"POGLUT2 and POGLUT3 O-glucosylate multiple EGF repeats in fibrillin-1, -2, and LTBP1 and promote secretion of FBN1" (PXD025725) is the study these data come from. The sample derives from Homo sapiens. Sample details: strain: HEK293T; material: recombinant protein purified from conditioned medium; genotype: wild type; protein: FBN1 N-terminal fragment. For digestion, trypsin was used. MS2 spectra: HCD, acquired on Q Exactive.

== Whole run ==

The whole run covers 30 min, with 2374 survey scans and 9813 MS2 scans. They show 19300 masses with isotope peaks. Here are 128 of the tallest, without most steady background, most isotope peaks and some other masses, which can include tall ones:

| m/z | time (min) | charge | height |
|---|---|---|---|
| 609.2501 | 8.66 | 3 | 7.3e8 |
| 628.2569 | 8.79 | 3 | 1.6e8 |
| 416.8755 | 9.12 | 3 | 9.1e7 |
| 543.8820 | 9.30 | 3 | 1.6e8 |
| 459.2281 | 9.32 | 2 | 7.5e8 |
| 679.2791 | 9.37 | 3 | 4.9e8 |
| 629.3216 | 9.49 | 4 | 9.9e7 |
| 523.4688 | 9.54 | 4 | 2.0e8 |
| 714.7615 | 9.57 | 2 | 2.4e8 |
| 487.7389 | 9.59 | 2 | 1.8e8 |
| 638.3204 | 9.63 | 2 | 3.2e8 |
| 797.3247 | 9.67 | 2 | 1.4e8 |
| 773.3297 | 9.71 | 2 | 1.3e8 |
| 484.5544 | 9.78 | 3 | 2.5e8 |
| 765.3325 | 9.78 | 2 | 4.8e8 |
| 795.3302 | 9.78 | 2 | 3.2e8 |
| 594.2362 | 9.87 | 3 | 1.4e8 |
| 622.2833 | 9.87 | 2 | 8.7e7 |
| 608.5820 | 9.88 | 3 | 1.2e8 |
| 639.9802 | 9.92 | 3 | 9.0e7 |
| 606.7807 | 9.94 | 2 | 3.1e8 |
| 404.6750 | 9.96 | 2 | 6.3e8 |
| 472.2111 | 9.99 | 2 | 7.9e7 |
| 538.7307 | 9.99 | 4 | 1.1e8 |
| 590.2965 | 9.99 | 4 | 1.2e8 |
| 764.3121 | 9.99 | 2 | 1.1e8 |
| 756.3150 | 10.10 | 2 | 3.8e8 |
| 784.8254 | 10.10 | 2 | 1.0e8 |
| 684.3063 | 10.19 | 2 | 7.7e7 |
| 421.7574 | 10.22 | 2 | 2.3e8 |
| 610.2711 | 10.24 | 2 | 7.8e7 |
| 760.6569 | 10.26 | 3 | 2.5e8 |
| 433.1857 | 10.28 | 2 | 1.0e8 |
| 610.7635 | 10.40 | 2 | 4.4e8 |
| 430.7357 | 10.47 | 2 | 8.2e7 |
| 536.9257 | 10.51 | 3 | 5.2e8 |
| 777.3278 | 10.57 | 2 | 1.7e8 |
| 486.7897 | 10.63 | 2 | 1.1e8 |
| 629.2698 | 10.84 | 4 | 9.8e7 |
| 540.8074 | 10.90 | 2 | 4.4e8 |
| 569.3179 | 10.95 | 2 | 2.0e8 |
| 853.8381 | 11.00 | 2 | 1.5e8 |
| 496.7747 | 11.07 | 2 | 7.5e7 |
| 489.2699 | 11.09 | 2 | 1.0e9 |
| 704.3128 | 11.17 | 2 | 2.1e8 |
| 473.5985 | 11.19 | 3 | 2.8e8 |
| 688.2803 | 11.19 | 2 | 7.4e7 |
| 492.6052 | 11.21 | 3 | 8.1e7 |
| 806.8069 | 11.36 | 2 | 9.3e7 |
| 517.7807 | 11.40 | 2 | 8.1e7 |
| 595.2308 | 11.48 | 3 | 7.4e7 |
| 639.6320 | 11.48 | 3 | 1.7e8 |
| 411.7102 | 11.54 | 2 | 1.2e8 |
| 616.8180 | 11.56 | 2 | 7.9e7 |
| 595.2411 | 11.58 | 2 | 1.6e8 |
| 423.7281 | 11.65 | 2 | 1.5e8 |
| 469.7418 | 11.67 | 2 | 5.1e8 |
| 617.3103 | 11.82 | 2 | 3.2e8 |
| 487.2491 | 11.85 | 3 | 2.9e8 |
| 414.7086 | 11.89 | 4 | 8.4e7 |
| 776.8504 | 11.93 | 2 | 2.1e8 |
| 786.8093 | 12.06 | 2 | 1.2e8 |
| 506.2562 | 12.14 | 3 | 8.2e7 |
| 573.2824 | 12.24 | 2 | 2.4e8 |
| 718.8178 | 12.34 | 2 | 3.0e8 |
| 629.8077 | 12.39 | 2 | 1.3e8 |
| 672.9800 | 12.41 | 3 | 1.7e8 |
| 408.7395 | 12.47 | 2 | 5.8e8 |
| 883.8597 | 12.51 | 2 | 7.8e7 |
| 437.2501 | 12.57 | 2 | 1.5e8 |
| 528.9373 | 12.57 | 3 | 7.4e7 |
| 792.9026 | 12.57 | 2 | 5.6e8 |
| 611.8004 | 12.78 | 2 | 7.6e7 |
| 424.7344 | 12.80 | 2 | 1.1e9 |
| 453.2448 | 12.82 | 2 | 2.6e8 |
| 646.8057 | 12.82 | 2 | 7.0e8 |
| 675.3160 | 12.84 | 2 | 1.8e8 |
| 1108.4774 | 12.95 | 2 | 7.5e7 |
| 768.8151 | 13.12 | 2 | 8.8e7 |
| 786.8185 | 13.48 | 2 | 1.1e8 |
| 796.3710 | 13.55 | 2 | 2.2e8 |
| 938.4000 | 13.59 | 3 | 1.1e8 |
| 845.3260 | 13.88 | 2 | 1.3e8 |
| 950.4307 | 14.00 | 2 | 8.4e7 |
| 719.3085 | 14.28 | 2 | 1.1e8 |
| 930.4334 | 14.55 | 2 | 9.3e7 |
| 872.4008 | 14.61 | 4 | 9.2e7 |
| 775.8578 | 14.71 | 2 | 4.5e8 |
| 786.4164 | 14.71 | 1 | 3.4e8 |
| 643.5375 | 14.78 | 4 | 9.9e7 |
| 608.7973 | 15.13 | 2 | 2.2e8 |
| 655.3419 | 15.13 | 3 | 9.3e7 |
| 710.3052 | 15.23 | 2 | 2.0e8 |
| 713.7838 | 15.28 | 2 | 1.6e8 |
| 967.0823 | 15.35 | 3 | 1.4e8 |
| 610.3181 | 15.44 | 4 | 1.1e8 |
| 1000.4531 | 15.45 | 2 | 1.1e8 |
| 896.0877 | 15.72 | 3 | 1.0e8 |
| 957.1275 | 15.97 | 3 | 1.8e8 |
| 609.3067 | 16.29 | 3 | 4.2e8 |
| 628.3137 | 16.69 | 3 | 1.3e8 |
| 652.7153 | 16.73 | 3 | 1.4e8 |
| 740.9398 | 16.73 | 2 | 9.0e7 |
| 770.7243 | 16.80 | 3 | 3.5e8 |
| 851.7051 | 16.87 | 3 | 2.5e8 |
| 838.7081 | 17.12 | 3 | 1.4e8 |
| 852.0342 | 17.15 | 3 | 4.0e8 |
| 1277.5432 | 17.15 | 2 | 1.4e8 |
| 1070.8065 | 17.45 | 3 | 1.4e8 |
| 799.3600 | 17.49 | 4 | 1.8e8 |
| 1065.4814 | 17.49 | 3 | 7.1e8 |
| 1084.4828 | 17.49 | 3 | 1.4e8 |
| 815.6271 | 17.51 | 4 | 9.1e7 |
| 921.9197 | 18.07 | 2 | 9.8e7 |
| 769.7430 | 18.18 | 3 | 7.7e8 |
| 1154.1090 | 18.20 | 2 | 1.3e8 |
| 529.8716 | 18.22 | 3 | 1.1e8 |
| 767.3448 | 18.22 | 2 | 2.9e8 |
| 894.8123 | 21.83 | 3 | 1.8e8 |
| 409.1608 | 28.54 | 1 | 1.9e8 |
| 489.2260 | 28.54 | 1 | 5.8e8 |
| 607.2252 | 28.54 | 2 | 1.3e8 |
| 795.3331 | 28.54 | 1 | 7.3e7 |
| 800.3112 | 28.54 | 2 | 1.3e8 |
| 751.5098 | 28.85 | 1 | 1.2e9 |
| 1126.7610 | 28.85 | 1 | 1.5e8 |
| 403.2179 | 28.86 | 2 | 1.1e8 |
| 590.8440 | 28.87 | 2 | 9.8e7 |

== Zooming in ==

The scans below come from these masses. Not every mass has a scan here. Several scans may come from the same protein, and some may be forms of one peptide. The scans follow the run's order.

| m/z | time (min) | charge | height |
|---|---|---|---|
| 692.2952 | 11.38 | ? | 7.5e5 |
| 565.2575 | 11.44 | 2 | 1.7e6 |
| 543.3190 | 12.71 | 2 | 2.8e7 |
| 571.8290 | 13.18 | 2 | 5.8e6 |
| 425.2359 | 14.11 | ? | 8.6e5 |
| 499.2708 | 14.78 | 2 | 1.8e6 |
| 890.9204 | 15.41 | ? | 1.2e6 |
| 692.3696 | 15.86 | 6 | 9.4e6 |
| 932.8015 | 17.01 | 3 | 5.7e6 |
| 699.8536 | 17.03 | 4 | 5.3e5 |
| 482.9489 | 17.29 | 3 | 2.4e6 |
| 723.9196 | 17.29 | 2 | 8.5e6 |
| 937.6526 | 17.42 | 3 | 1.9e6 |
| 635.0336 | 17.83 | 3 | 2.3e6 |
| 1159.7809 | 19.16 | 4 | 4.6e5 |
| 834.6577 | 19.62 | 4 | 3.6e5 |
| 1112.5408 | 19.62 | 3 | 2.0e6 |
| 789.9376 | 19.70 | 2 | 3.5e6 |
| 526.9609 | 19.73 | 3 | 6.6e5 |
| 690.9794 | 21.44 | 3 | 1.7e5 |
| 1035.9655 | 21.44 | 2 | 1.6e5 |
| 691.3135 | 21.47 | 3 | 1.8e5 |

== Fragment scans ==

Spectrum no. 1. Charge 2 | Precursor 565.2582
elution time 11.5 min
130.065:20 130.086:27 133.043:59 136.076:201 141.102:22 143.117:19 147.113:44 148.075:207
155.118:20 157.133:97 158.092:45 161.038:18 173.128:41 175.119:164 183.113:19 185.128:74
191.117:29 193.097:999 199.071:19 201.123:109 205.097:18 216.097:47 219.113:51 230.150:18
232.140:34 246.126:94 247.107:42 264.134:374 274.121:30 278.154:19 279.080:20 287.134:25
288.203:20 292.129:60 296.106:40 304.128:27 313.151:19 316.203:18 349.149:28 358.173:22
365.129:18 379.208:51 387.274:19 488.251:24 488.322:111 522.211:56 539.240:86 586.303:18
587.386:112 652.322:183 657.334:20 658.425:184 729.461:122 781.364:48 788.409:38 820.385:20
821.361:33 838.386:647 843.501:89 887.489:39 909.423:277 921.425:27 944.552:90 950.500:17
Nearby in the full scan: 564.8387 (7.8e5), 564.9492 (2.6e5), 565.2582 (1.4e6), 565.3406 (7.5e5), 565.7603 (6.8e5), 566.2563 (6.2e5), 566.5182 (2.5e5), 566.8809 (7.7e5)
Fragment matches: y1+ (175.119); y3+ (379.208); y4+ (539.240); y5+ (652.322); y6+ (781.364); y7+ (838.386); y8+ (909.423); b2+ (292.129); b3+ (349.149); y1-NH3+ (158.092); y4-NH3+ (522.211); y7-NH3+ (821.361); b2-H2O+ (274.121); a1+ (193.097); a2+ (264.134); int. GF (205.097); int. C[Carbamidomethyl]GF (365.129); Imm-C(cam) (133.043); Imm-Y (136.076)
First choice: [Carbamidomethyl]-YAGEIC[Carbamidomethyl]GFR (confidence 80%)

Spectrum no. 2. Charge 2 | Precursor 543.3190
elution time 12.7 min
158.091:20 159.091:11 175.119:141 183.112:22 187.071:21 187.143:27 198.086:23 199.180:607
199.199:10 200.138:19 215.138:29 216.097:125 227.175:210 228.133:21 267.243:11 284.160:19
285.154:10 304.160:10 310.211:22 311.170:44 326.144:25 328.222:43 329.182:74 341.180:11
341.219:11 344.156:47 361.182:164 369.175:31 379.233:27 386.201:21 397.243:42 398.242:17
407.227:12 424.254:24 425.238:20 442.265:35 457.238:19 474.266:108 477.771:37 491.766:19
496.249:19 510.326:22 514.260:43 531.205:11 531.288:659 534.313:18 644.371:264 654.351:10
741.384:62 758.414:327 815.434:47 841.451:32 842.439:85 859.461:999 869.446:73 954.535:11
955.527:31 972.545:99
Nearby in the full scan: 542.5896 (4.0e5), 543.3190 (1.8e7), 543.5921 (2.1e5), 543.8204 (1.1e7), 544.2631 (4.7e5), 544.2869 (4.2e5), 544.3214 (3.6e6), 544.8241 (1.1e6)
Fragment matches: y1+ (175.119); y2+ (304.160); y3+ (361.182); y4+ (474.266); y5+ (531.288); y6+ (644.371); y7+ (758.414); y8+ (859.461); y9+ (972.545); b2+ (227.175); b3+ (328.222); b4+ (442.265); y1-NH3+ (158.091); y3-NH3+ (344.156); y4-NH3+ (457.238); y5-NH3+ (514.260); y7-NH3+ (741.384); y8-H2O+ (841.451); y8-NH3+ (842.439); y9-H2O+ (954.535); y9-NH3+ (955.527); y9-H2O++ (477.771); b3-H2O+ (310.211); b4-H2O+ (424.254); b4-NH3+ (425.238); a2+ (199.180); precursor-H2O++ (534.313); int. GE (187.071); int. LT-CO (187.143); int. TN-H2O (198.086); int. NL-CO (200.138); int. LT (215.138); int. TN (216.097); int. NL (228.133); int. NLG (285.154); int. LTN-H2O (311.170); int. LTN (329.182); int. LGLG (341.219); int. TNLG (386.201); int. NLGL (398.242)
First choice: LLTNLGLGER (confidence 99%)

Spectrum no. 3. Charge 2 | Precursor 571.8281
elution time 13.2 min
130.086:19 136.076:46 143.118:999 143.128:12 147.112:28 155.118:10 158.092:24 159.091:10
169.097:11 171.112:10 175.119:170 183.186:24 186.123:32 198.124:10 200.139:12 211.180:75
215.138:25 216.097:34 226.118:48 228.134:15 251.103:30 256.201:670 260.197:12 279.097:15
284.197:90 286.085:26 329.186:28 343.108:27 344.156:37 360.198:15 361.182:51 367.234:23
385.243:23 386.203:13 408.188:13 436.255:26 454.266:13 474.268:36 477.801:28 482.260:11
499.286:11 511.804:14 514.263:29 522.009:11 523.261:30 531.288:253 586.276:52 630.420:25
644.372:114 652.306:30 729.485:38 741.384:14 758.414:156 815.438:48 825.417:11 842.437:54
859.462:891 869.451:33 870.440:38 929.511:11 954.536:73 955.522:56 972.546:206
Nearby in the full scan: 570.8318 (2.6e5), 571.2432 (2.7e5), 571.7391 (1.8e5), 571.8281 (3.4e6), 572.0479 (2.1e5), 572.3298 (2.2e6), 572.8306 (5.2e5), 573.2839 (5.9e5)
Relative to scan 2, the neutral mass is about 57.02 Da heavier. Recurring here: scan 2's y1+, y3+, y4+, y5+, y6+, y7+, y8+ and y9+. Moved by the same mass: scan 2's b2+ to 284.197, b3+ to 385.243, b4+ to 499.286.
Fragment matches: y1+ (175.119); y3+ (361.182); y4+ (474.268); y5+ (531.288); y6+ (644.372); y7+ (758.414); y8+ (859.462); y9+ (972.546); b1+ (171.112); b2+ (284.197); b3+ (385.243); b4+ (499.286); y1-NH3+ (158.092); y3-NH3+ (344.156); y5-NH3+ (514.263); y7-NH3+ (741.384); y8-NH3+ (842.437); y9-H2O+ (954.536); y9-NH3+ (955.522); b3-H2O+ (367.234); b4-NH3+ (482.260); a1+ (143.118); a2+ (256.201); int. NL-CO (200.139); int. LT (215.138); int. TN (216.097); int. NL (228.134); int. TNLG (386.203)
First choice: [Carbamidomethyl]-LLTNLGLGER (confidence 85%)

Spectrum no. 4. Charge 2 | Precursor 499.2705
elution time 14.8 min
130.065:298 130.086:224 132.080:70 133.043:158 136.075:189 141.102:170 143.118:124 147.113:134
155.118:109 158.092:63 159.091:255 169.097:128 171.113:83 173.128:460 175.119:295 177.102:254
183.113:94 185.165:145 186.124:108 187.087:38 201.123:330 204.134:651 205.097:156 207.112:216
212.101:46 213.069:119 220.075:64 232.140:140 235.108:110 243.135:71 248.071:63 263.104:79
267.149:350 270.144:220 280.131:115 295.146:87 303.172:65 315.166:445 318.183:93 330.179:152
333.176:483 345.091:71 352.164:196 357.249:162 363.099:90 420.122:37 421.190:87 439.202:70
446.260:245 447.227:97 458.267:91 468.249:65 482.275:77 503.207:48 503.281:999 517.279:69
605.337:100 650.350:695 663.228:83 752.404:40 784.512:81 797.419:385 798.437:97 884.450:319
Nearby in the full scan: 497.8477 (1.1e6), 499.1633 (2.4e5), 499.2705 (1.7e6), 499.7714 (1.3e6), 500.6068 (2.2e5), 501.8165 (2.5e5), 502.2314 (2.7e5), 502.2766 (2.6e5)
Fragment matches: y1+ (147.113); y2+ (333.176); y3+ (446.260); y4+ (503.281); y5+ (650.350); y6+ (797.419); y7+ (884.450); b2+ (201.123); y1-NH3+ (130.086); y2-H2O+ (315.166); b2-H2O+ (183.113); b3-H2O+ (330.179); a2+ (173.128); int. GL-CO (143.118); int. GL (171.113); int. FG-CO (177.102); int. FG (205.097); int. SF-CO (207.112); int. SF (235.108); int. FF-CO (267.149); int. FF (295.146); int. FGL (318.183); int. FFG (352.164)
First choice: LSFFGLE[Carbamidomethyl]K (confidence 50%); else LSFFGLEK[Carbamidomethyl] (confidence 25%)

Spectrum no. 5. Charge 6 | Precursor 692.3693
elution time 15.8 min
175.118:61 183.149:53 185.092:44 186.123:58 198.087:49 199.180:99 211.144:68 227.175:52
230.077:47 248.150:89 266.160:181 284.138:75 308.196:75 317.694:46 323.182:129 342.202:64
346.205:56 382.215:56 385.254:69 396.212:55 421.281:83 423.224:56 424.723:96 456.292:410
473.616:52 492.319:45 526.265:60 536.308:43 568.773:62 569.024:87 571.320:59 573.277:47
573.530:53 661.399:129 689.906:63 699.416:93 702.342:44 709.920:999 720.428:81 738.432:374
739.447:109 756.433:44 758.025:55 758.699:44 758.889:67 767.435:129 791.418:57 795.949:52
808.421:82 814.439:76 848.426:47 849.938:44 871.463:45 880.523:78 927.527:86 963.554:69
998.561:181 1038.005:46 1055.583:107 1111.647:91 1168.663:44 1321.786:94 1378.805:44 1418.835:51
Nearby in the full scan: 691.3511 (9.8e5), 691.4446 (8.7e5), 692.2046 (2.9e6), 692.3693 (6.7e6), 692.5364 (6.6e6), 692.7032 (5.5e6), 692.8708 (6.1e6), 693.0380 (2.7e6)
Fragment matches: y1+ (175.118); y3+ (385.254); y4+ (456.292); y5+ (571.320); y6+ (699.416); y7+ (814.439); y8+ (927.527); y9+ (998.561); b2+ (266.160); b6+ (791.418); b6++ (396.212); b2-H2O+ (248.150); b5-NH3++ (323.182); b9-H2O++ (568.773); int. PPL (308.196); int. PWIE (526.265)
First choice: HKPWIEAEYQGIVMENDNTVLLNPPLFALDKDAPLR with an M+2 precursor (confidence 65%); else HKPWIEAEYQGIVMEN[Deamidated]DNTVLLNPPLFALDKDAPLR with an M+1 precursor (confidence 5%); else HKPWIEAEYQGIVMENDN[Deamidated]TVLLNPPLFALDKDAPLR with an M+1 precursor (confidence 5%); else HKPWIEAEYQGIVMENDNTVLLN[Deamidated]PPLFALDKDAPLR with an M+1 precursor (confidence 5%)

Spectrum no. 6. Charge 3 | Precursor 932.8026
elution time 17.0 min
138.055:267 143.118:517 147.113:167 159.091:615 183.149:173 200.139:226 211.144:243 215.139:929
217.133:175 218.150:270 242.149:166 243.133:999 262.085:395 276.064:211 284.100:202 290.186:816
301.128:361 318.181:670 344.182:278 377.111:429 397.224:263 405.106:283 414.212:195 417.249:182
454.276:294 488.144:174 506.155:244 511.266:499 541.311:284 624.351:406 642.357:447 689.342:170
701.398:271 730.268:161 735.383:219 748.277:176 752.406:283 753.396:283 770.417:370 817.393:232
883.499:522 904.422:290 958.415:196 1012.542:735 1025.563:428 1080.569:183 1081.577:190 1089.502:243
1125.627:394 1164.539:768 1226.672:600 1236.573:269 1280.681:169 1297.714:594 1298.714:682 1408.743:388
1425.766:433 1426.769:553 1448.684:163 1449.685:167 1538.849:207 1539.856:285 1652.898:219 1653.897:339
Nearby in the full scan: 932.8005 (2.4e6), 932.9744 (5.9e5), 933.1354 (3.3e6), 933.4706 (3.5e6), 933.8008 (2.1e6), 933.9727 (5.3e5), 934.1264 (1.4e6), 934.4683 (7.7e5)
Fragment matches: y1+ (147.113); y2+ (218.150); y4+ (454.276); y5+ (541.311); y6+ (642.357); y7+ (770.417); y8+ (883.499); y9+ (1012.542); y10+ (1125.627); y11+ (1226.672); y12+ (1297.714); y13+ (1425.766); y14+ (1538.849); y15+ (1652.898); b2+ (243.133); b3+ (344.182); b6+ (748.277); b8+ (958.415); y2-H2O+ (200.139); y6-H2O+ (624.351); y7-H2O+ (752.406); y7-NH3+ (753.396); y12-NH3+ (1280.681); y13-NH3+ (1408.743); y19-H2O++ (1080.569); b6-H2O+ (730.268); a2+ (215.139); int. PL-CO (183.149); int. PL (211.144); int. IQ (242.149); int. TC[Carbamidomethyl] (262.085); int. C[Carbamidomethyl]D (276.064); int. WN (301.128); int. TC[Carbamidomethyl]D (377.111); int. PLW (397.224); int. C[Carbamidomethyl]DE (405.106); int. LWN (414.212); int. ETC[Carbamidomethyl]D (506.155); int. PLWN (511.266); Imm-W (159.091); y12+ isotope (1298.714); y13+ isotope (1426.769); y14+ isotope (1539.856); y15+ isotope (1653.897)
First choice: LETC[Carbamidomethyl]DEPLWNIQATIELQTSHVAK (confidence 99%)

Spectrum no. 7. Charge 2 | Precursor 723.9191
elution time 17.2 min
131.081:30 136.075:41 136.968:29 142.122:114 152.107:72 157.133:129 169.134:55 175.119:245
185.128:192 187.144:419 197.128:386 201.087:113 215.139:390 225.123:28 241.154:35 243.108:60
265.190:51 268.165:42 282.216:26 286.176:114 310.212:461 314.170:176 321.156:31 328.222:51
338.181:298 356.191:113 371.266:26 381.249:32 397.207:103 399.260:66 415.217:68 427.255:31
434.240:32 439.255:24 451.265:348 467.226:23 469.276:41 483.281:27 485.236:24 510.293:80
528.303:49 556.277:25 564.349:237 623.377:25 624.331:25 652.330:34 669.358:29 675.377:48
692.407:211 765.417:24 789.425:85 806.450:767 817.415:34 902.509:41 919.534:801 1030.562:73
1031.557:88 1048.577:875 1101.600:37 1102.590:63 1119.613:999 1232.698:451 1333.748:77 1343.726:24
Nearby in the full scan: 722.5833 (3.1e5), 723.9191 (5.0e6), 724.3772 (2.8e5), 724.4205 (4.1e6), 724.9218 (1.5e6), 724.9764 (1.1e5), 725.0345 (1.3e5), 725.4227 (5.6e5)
Fragment matches: y1+ (175.119); y2+ (338.181); y3+ (451.265); y4+ (564.349); y5+ (692.407); y6+ (806.450); y7+ (919.534); y8+ (1048.577); y9+ (1119.613); y10+ (1232.698); y11+ (1333.748); b2+ (215.139); b3+ (328.222); b4+ (399.260); b5+ (528.303); y2-NH3+ (321.156); y3-NH3+ (434.240); y5-NH3+ (675.377); y6-NH3+ (789.425); y7-NH3+ (902.509); y8-H2O+ (1030.562); y8-NH3+ (1031.557); y9-H2O+ (1101.600); y9-NH3+ (1102.590); b2-H2O+ (197.128); b3-H2O+ (310.212); b4-H2O+ (381.249); b5-H2O+ (510.293); b6-H2O+ (623.377); a2+ (187.144); a4+ (371.266); int. LA-CO (157.133); int. LA (185.128); int. AE (201.087); int. NQ (243.108); int. TLA-H2O (268.165); int. TLA (286.176); int. LAE (314.170); int. LNQ (356.191); int. TLAE (415.217); int. LAEL (427.255); int. LNQI (469.276); int. ELNQ (485.236); Imm-Y (136.075)
First choice: LTLAELNQILYR (confidence 99%)

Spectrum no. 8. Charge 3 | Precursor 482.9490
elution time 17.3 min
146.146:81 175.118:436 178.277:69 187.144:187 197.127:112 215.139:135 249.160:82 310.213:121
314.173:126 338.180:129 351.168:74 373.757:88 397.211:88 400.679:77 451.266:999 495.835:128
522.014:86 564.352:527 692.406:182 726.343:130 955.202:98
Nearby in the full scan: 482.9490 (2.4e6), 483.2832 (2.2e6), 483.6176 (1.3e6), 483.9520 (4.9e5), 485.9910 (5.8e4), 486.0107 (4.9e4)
Same neutral mass as scan 7, at another charge and at about the same time. Recurring here: that scan's b2+, y1+, y2+, y3+, y4+ and y5+.
Fragment matches: y1+ (175.118); y2+ (338.180); y3+ (451.266); y4+ (564.352); y5+ (692.406); b2+ (215.139); b2-H2O+ (197.127); b3-H2O+ (310.213); a2+ (187.144); int. LAE (314.173)
First choice: LTLAELNQILYR (confidence 99%)

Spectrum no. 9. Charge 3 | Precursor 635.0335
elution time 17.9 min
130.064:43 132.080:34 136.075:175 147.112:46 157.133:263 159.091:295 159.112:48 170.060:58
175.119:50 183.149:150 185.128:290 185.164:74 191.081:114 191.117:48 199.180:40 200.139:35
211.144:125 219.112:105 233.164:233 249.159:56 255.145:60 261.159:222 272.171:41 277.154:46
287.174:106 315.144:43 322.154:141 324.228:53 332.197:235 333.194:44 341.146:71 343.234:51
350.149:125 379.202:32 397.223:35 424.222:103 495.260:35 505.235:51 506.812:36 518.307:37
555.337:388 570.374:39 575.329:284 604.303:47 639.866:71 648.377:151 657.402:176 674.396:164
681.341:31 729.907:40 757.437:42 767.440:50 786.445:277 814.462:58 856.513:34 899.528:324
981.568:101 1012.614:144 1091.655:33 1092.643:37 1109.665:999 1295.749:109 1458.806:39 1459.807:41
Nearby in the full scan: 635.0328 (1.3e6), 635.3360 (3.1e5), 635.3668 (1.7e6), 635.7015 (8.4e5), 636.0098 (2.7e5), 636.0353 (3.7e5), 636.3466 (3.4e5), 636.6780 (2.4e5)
Fragment matches: y1+ (147.112); y3+ (343.234); y5+ (570.374); y6+ (657.402); y7+ (786.445); y8+ (899.528); y9+ (1012.614); y9++ (506.812); y10+ (1109.665); y10++ (555.337); y11+ (1295.749); y11++ (648.377); y12+ (1458.806); y12++ (729.907); b2+ (185.128); b3+ (332.197); y10-H2O+ (1091.655); y10-NH3+ (1092.643); y11-NH3++ (639.866); a2+ (157.133); int. PL-CO (183.149); int. AF-CO (191.117); int. PL (211.144); int. AF (219.112); int. FL-CO (233.164); int. LY-CO (249.159); int. FL (261.159); int. LY (277.154); int. YW-CO (322.154); int. PLL (324.228); int. YW (350.149); int. WPL (397.223); int. FLY (424.222); int. AFLY (495.260); Imm-Y (136.075); Imm-W (159.091); y12+ isotope (1459.807)
First choice: IAFLYWPLLESARPVK (confidence 99%)

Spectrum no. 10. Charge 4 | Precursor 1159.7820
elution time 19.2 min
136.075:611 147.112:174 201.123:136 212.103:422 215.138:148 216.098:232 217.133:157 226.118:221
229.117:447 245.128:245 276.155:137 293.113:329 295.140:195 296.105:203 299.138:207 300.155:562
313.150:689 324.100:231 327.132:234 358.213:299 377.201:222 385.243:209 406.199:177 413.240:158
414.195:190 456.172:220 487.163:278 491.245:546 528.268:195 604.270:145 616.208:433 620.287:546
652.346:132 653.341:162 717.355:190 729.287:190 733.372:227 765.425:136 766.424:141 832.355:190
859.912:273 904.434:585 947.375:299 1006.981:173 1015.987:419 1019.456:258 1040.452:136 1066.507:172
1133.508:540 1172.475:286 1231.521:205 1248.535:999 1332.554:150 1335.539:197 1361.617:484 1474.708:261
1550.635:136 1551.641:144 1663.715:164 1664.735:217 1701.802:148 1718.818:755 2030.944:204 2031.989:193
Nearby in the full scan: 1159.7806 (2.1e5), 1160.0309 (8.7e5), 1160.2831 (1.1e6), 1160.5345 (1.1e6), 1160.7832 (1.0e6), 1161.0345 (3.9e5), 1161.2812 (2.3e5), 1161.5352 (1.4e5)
Fragment matches: y1+ (147.112); y2+ (276.155); y3+ (377.201); y4+ (491.245); y5+ (620.287); y6+ (733.372); y8+ (904.434); y9+ (1019.456); y10+ (1133.508); y11+ (1248.535); y12+ (1361.617); y13+ (1474.708); y15+ (1718.818); y15++ (859.912); y18+ (2030.944); y18++ (1015.987); y19++ (1066.507); b2+ (229.117); b3+ (300.155); b4+ (413.240); b5+ (528.268); b9+ (947.375); b11+ (1172.475); b12+ (1335.539); b14+ (1550.635); b15+ (1663.715); y15-NH3+ (1701.802); y18-H2O++ (1006.981); a2+ (201.123); a4+ (385.243); int. PN (212.103); int. LT (215.138); int. SQ (216.098); int. PF-CO (217.133); int. PQ (226.118); int. PF (245.128); int. YE (293.113); int. SPQ-H2O (295.140); int. C[Carbamidomethyl]Y-CO (296.105); int. YY-CO (299.138); int. SPQ (313.150); int. C[Carbamidomethyl]Y (324.100); int. YY (327.132); int. PFL (358.213); int. YEI (406.199); int. TPNT (414.195); int. YYE (456.172); int. C[Carbamidomethyl]YY (487.163); int. PQYSQ (604.270); int. C[Carbamidomethyl]YYE (616.208); int. PQYSQI (717.355); Imm-Y (136.075); b14+ isotope (1551.641)
First choice: VEAIDGDC[Carbamidomethyl]SPQYSQIC[Carbamidomethyl]YYEILTPNTPFLIDNDGNIENTEK (confidence 99%)

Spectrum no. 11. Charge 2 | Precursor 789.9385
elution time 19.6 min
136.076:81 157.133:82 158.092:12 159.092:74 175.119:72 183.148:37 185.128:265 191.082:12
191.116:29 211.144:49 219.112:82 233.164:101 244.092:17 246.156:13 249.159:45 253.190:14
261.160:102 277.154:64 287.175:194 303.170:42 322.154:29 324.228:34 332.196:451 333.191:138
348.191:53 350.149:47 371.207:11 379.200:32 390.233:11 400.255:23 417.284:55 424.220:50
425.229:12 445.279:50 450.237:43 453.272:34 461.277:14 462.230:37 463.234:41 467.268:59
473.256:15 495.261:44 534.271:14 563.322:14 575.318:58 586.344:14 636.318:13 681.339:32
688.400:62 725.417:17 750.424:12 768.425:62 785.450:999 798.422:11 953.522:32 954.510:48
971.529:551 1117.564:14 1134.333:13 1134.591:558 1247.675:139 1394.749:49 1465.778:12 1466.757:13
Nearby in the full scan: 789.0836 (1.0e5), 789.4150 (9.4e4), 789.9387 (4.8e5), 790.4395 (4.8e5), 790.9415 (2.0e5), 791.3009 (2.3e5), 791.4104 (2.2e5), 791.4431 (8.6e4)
Relative to scan 9, the neutral mass is about 324.22 Da lighter. Recurring here: scan 9's b2+ and b3+. Shifted by that mass: scan 9's y5+ to 246.156 (y2+ here), y6+ to 333.191 (y3+ here), y7+ to 462.230 (y4+ here), y8+ to 575.318 (y5+ here), y9+ to 688.400 (y6+ here).
Fragment matches: y1+ (175.119); y2+ (246.156); y3+ (333.191); y4+ (462.230); y5+ (575.318); y6+ (688.400); y7+ (785.450); y8+ (971.529); y9+ (1134.591); y10+ (1247.675); y11+ (1394.749); y12+ (1465.778); b2+ (185.128); b3+ (332.196); b4+ (445.279); y1-NH3+ (158.092); y7-NH3+ (768.425); y8-H2O+ (953.522); y8-NH3+ (954.510); y9-NH3+ (1117.564); a2+ (157.133); a4+ (417.284); int. PL-CO (183.148); int. AF-CO (191.116); int. PL (211.144); int. AF (219.112); int. FL-CO (233.164); int. LY-CO (249.159); int. FL (261.160); int. LY (277.154); int. YW-CO (322.154); int. PLL (324.228); int. YW (350.149); int. FLY (424.220); int. PLLE (453.272); int. LYW (463.234); int. AFLY (495.261); Imm-Y (136.076); Imm-W (159.092)
First choice: IAFLYWPLLESAR (confidence 99%)

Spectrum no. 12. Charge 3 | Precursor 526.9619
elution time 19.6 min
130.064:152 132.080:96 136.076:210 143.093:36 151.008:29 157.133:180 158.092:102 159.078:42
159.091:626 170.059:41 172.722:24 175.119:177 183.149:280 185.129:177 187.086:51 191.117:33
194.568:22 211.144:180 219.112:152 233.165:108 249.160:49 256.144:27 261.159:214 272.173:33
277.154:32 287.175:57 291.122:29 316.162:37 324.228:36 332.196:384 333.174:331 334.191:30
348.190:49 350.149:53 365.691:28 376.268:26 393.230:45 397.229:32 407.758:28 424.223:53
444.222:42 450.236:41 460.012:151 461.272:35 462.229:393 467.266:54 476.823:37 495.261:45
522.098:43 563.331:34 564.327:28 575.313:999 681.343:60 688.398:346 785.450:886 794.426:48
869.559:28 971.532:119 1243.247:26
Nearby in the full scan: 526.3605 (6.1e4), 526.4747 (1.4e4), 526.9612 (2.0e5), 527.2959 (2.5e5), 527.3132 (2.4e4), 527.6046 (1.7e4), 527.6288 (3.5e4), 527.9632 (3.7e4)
The same neutral mass as scan 11, in a different charge state and at about the same time. Shared peaks include that scan's b2+, b3+, y1+, y4+, y5+, y6+, y7+ and y8+.
Fragment matches: y1+ (175.119); y4+ (462.229); y5+ (575.313); y6+ (688.398); y7+ (785.450); y7++ (393.230); y8+ (971.532); b2+ (185.129); b3+ (332.196); b6+ (794.426); y1-NH3+ (158.092); y3-NH3+ (316.162); y4-H2O+ (444.222); a2+ (157.133); int. SA (159.078); int. PL-CO (183.149); int. AF-CO (191.117); int. PL (211.144); int. AF (219.112); int. FL-CO (233.165); int. LY-CO (249.160); int. FL (261.159); int. LY (277.154); int. PLL (324.228); int. YW (350.149); int. FLY (424.223); int. AFLY (495.261); Imm-Y (136.076); Imm-W (159.091)
First choice: IAFLYWPLLESAR (confidence 99%)

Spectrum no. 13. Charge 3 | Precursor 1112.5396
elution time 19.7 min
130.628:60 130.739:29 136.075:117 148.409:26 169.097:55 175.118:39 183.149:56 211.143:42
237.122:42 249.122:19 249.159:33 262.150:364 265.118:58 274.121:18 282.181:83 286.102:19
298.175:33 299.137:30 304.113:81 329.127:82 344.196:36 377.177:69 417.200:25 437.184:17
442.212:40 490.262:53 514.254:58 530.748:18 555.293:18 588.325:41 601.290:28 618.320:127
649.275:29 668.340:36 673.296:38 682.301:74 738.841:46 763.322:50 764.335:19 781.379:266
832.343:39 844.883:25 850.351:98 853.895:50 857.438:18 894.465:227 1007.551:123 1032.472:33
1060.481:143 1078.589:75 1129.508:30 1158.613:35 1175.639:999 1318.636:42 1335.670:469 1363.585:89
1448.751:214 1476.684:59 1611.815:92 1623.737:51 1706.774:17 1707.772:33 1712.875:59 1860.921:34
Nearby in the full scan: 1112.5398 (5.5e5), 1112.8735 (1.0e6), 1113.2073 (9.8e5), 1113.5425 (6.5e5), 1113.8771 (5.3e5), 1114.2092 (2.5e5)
Fragment matches: y1+ (175.118); y2+ (262.150); y3+ (377.177); y4+ (490.262); y5+ (618.320); y6+ (781.379); y7+ (894.465); y8+ (1007.551); y9+ (1078.589); y10+ (1175.639); y10++ (588.325); y11+ (1335.670); y11++ (668.340); y12+ (1448.751); y13+ (1611.815); y14+ (1712.875); b6+ (649.275); b7+ (763.322); b8+ (850.351); b10+ (1060.481); b10++ (530.748); b13+ (1363.585); b13++ (682.301); b14+ (1476.684); b14++ (738.841); b15+ (1623.737); b20++ (1129.508); y4-NH3++ (237.122); y5-NH3+ (601.290); y10-NH3+ (1158.613); y11-NH3+ (1318.636); b8-H2O+ (832.343); b13-H2O++ (673.296); b16-H2O+ (1706.774); b16-NH3+ (1707.772); b16-H2O++ (853.895); a2+ (299.137); int. PA (169.097); int. PI-CO (183.149); int. PI (211.143); int. FT (249.122); int. TY (265.118); int. LC[Carbamidomethyl] (274.121); int. PAL (282.181); int. STD-H2O (286.102); int. SPI (298.175); int. STD (304.113); int. C[Carbamidomethyl]PA (329.127); int. ISTD (417.200); int. YLC[Carbamidomethyl] (437.184); int. LC[Carbamidomethyl]PA (442.212); int. PISTD (514.254); Imm-Y (136.075)
First choice: YYGHGANSPISTDLFTYLC[Carbamidomethyl]PALLYQIDSR (confidence 99%)

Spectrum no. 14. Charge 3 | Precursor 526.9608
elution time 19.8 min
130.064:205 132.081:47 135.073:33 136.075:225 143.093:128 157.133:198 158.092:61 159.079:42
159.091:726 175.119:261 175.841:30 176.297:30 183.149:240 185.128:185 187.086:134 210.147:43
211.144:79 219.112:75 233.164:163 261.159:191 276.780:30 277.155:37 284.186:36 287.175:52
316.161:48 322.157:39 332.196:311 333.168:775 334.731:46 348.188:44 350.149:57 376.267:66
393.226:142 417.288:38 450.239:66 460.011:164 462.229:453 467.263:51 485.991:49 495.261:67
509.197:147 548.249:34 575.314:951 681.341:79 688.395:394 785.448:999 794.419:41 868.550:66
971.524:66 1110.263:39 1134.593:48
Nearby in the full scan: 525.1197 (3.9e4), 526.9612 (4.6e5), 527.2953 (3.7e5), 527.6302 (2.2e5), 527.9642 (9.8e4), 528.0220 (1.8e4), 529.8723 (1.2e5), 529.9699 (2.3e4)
Same neutral mass as scan 11, in a different charge state and at about the same time. The peaks in common include scan 11's b3+, y1+, y4+, y5+, y6+, y7+, y8+ and y9+.
Fragment matches: y1+ (175.119); y4+ (462.229); y5+ (575.314); y6+ (688.395); y7+ (785.448); y7++ (393.226); y8+ (971.524); y9+ (1134.593); b2+ (185.128); b3+ (332.196); b6+ (794.419); y1-NH3+ (158.092); y3-NH3+ (316.161); a2+ (157.133); int. PL-CO (183.149); int. PL (211.144); int. AF (219.112); int. FL-CO (233.164); int. FL (261.159); int. LY (277.155); int. YW-CO (322.157); int. YW (350.149); int. AFLY (495.261); Imm-Y (136.075); Imm-W (159.091)
First choice: IAFLYWPLLESAR (confidence 99%)

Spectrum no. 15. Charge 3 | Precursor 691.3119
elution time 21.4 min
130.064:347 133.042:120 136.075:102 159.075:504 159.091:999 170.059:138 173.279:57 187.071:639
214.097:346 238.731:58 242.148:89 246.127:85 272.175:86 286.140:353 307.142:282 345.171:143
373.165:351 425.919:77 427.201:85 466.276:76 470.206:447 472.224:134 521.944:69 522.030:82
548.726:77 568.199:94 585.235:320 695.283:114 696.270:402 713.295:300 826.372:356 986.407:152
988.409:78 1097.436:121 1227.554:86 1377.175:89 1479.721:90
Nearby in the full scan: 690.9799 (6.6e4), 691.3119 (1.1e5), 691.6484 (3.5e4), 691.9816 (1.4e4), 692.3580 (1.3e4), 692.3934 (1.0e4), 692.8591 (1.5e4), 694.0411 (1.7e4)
Fragment matches: y2+ (307.142); y3+ (470.206); y4+ (585.235); y5+ (713.295); y6+ (826.372); y7+ (986.407); y9+ (1227.554); b2+ (187.071); b3+ (286.140); b4+ (472.224); y4-NH3+ (568.199); y5-H2O+ (695.283); y5-NH3+ (696.270); y8-NH3+ (1097.436); y8-H2O++ (548.726); a2+ (159.075); int. LQ (242.148); int. WW-CO (345.171); int. WW (373.165); Imm-C(cam) (133.042); Imm-Y (136.075); Imm-W (159.091)
First choice: DAVWWWLQC[Carbamidomethyl]IQDYC[Carbamidomethyl]K with an M+1 precursor (confidence 99%)

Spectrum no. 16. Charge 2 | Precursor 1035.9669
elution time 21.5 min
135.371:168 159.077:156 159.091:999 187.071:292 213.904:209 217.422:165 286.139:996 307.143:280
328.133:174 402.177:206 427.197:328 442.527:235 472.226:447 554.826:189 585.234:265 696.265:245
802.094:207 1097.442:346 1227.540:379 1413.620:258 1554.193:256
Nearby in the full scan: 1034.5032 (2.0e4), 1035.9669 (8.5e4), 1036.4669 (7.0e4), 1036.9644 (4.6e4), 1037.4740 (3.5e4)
Fragment matches: y2+ (307.143); y4+ (585.234); y9+ (1227.540); y10+ (1413.620); b2+ (187.071); b3+ (286.139); y5-NH3+ (696.265); y8-NH3+ (1097.442); a2+ (159.077); int. LQC[Carbamidomethyl] (402.177); Imm-W (159.091)
First choice: DAVWWWLQC[Carbamidomethyl]IQDYC[Carbamidomethyl]K (confidence 99%)

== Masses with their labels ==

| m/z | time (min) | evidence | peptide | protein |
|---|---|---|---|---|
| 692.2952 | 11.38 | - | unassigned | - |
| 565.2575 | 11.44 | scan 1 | [Carbamidomethyl]-YAGEIC[Carbamidomethyl]GFR (uncertain) | CLSTN3, if the peptide is right |
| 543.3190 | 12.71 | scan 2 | LLTNLGLGER | SLC39A10 |
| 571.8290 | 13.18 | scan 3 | [Carbamidomethyl]-LLTNLGLGER | SLC39A10 |
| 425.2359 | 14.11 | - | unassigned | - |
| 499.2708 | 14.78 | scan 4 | LSFFGLE[Carbamidomethyl]K (only a guess) | SLC39A10, if the peptide is right |
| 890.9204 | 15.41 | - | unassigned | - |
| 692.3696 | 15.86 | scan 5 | HKPWIEAEYQGIVMENDNTVLLNPPLFALDKDAPLR with an M+2 precursor (uncertain) | CLSTN3 |
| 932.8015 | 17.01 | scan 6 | LETC[Carbamidomethyl]DEPLWNIQATIELQTSHVAK | CLSTN3 |
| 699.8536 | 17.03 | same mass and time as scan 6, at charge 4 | LETC[Carbamidomethyl]DEPLWNIQATIELQTSHVAK | CLSTN3 |
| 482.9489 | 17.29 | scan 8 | LTLAELNQILYR | AGL |
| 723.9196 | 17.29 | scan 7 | LTLAELNQILYR | AGL |
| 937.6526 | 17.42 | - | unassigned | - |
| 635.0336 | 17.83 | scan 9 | IAFLYWPLLESARPVK | CLSTN3 |
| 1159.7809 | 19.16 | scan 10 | VEAIDGDC[Carbamidomethyl]SPQYSQIC[Carbamidomethyl]YYEILTPNTPFLIDNDGNIENTEK | CLSTN3 |
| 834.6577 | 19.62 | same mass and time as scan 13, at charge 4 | YYGHGANSPISTDLFTYLC[Carbamidomethyl]PALLYQIDSR | SLC39A10 |
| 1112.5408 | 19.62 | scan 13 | YYGHGANSPISTDLFTYLC[Carbamidomethyl]PALLYQIDSR | SLC39A10 |
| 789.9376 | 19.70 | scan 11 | IAFLYWPLLESAR | CLSTN3 |
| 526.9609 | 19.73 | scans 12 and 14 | IAFLYWPLLESAR | CLSTN3 |
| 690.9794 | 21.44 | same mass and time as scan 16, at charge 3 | DAVWWWLQC[Carbamidomethyl]IQDYC[Carbamidomethyl]K | AGL |
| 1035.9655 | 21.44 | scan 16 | DAVWWWLQC[Carbamidomethyl]IQDYC[Carbamidomethyl]K | AGL |
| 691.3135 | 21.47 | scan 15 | DAVWWWLQC[Carbamidomethyl]IQDYC[Carbamidomethyl]K with an M+1 precursor | AGL |

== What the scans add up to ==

- Scans 2, 3 and 13: 2 peptides of Zinc transporter ZIP10 (SLC39A10, Q9ULF5). These scans cover residues 85-94 and 346-374 of its 831 residues. Scan 4 may belong here too.
- Scans 5, 6, 9, 10, 11, 12 and 14: 5 peptides of Calsyntenin-3 (CLSTN3, Q9BQT9). These scans cover residues 25-60, 166-205, 270-293 and 419-434 of its 956 residues. Scan 1 may belong here too.
- Scans 7, 8, 15 and 16: 2 peptides of Glycogen debranching enzyme (AGL, P35573). These scans cover residues 899-910 and 1152-1166 of its 1532 residues.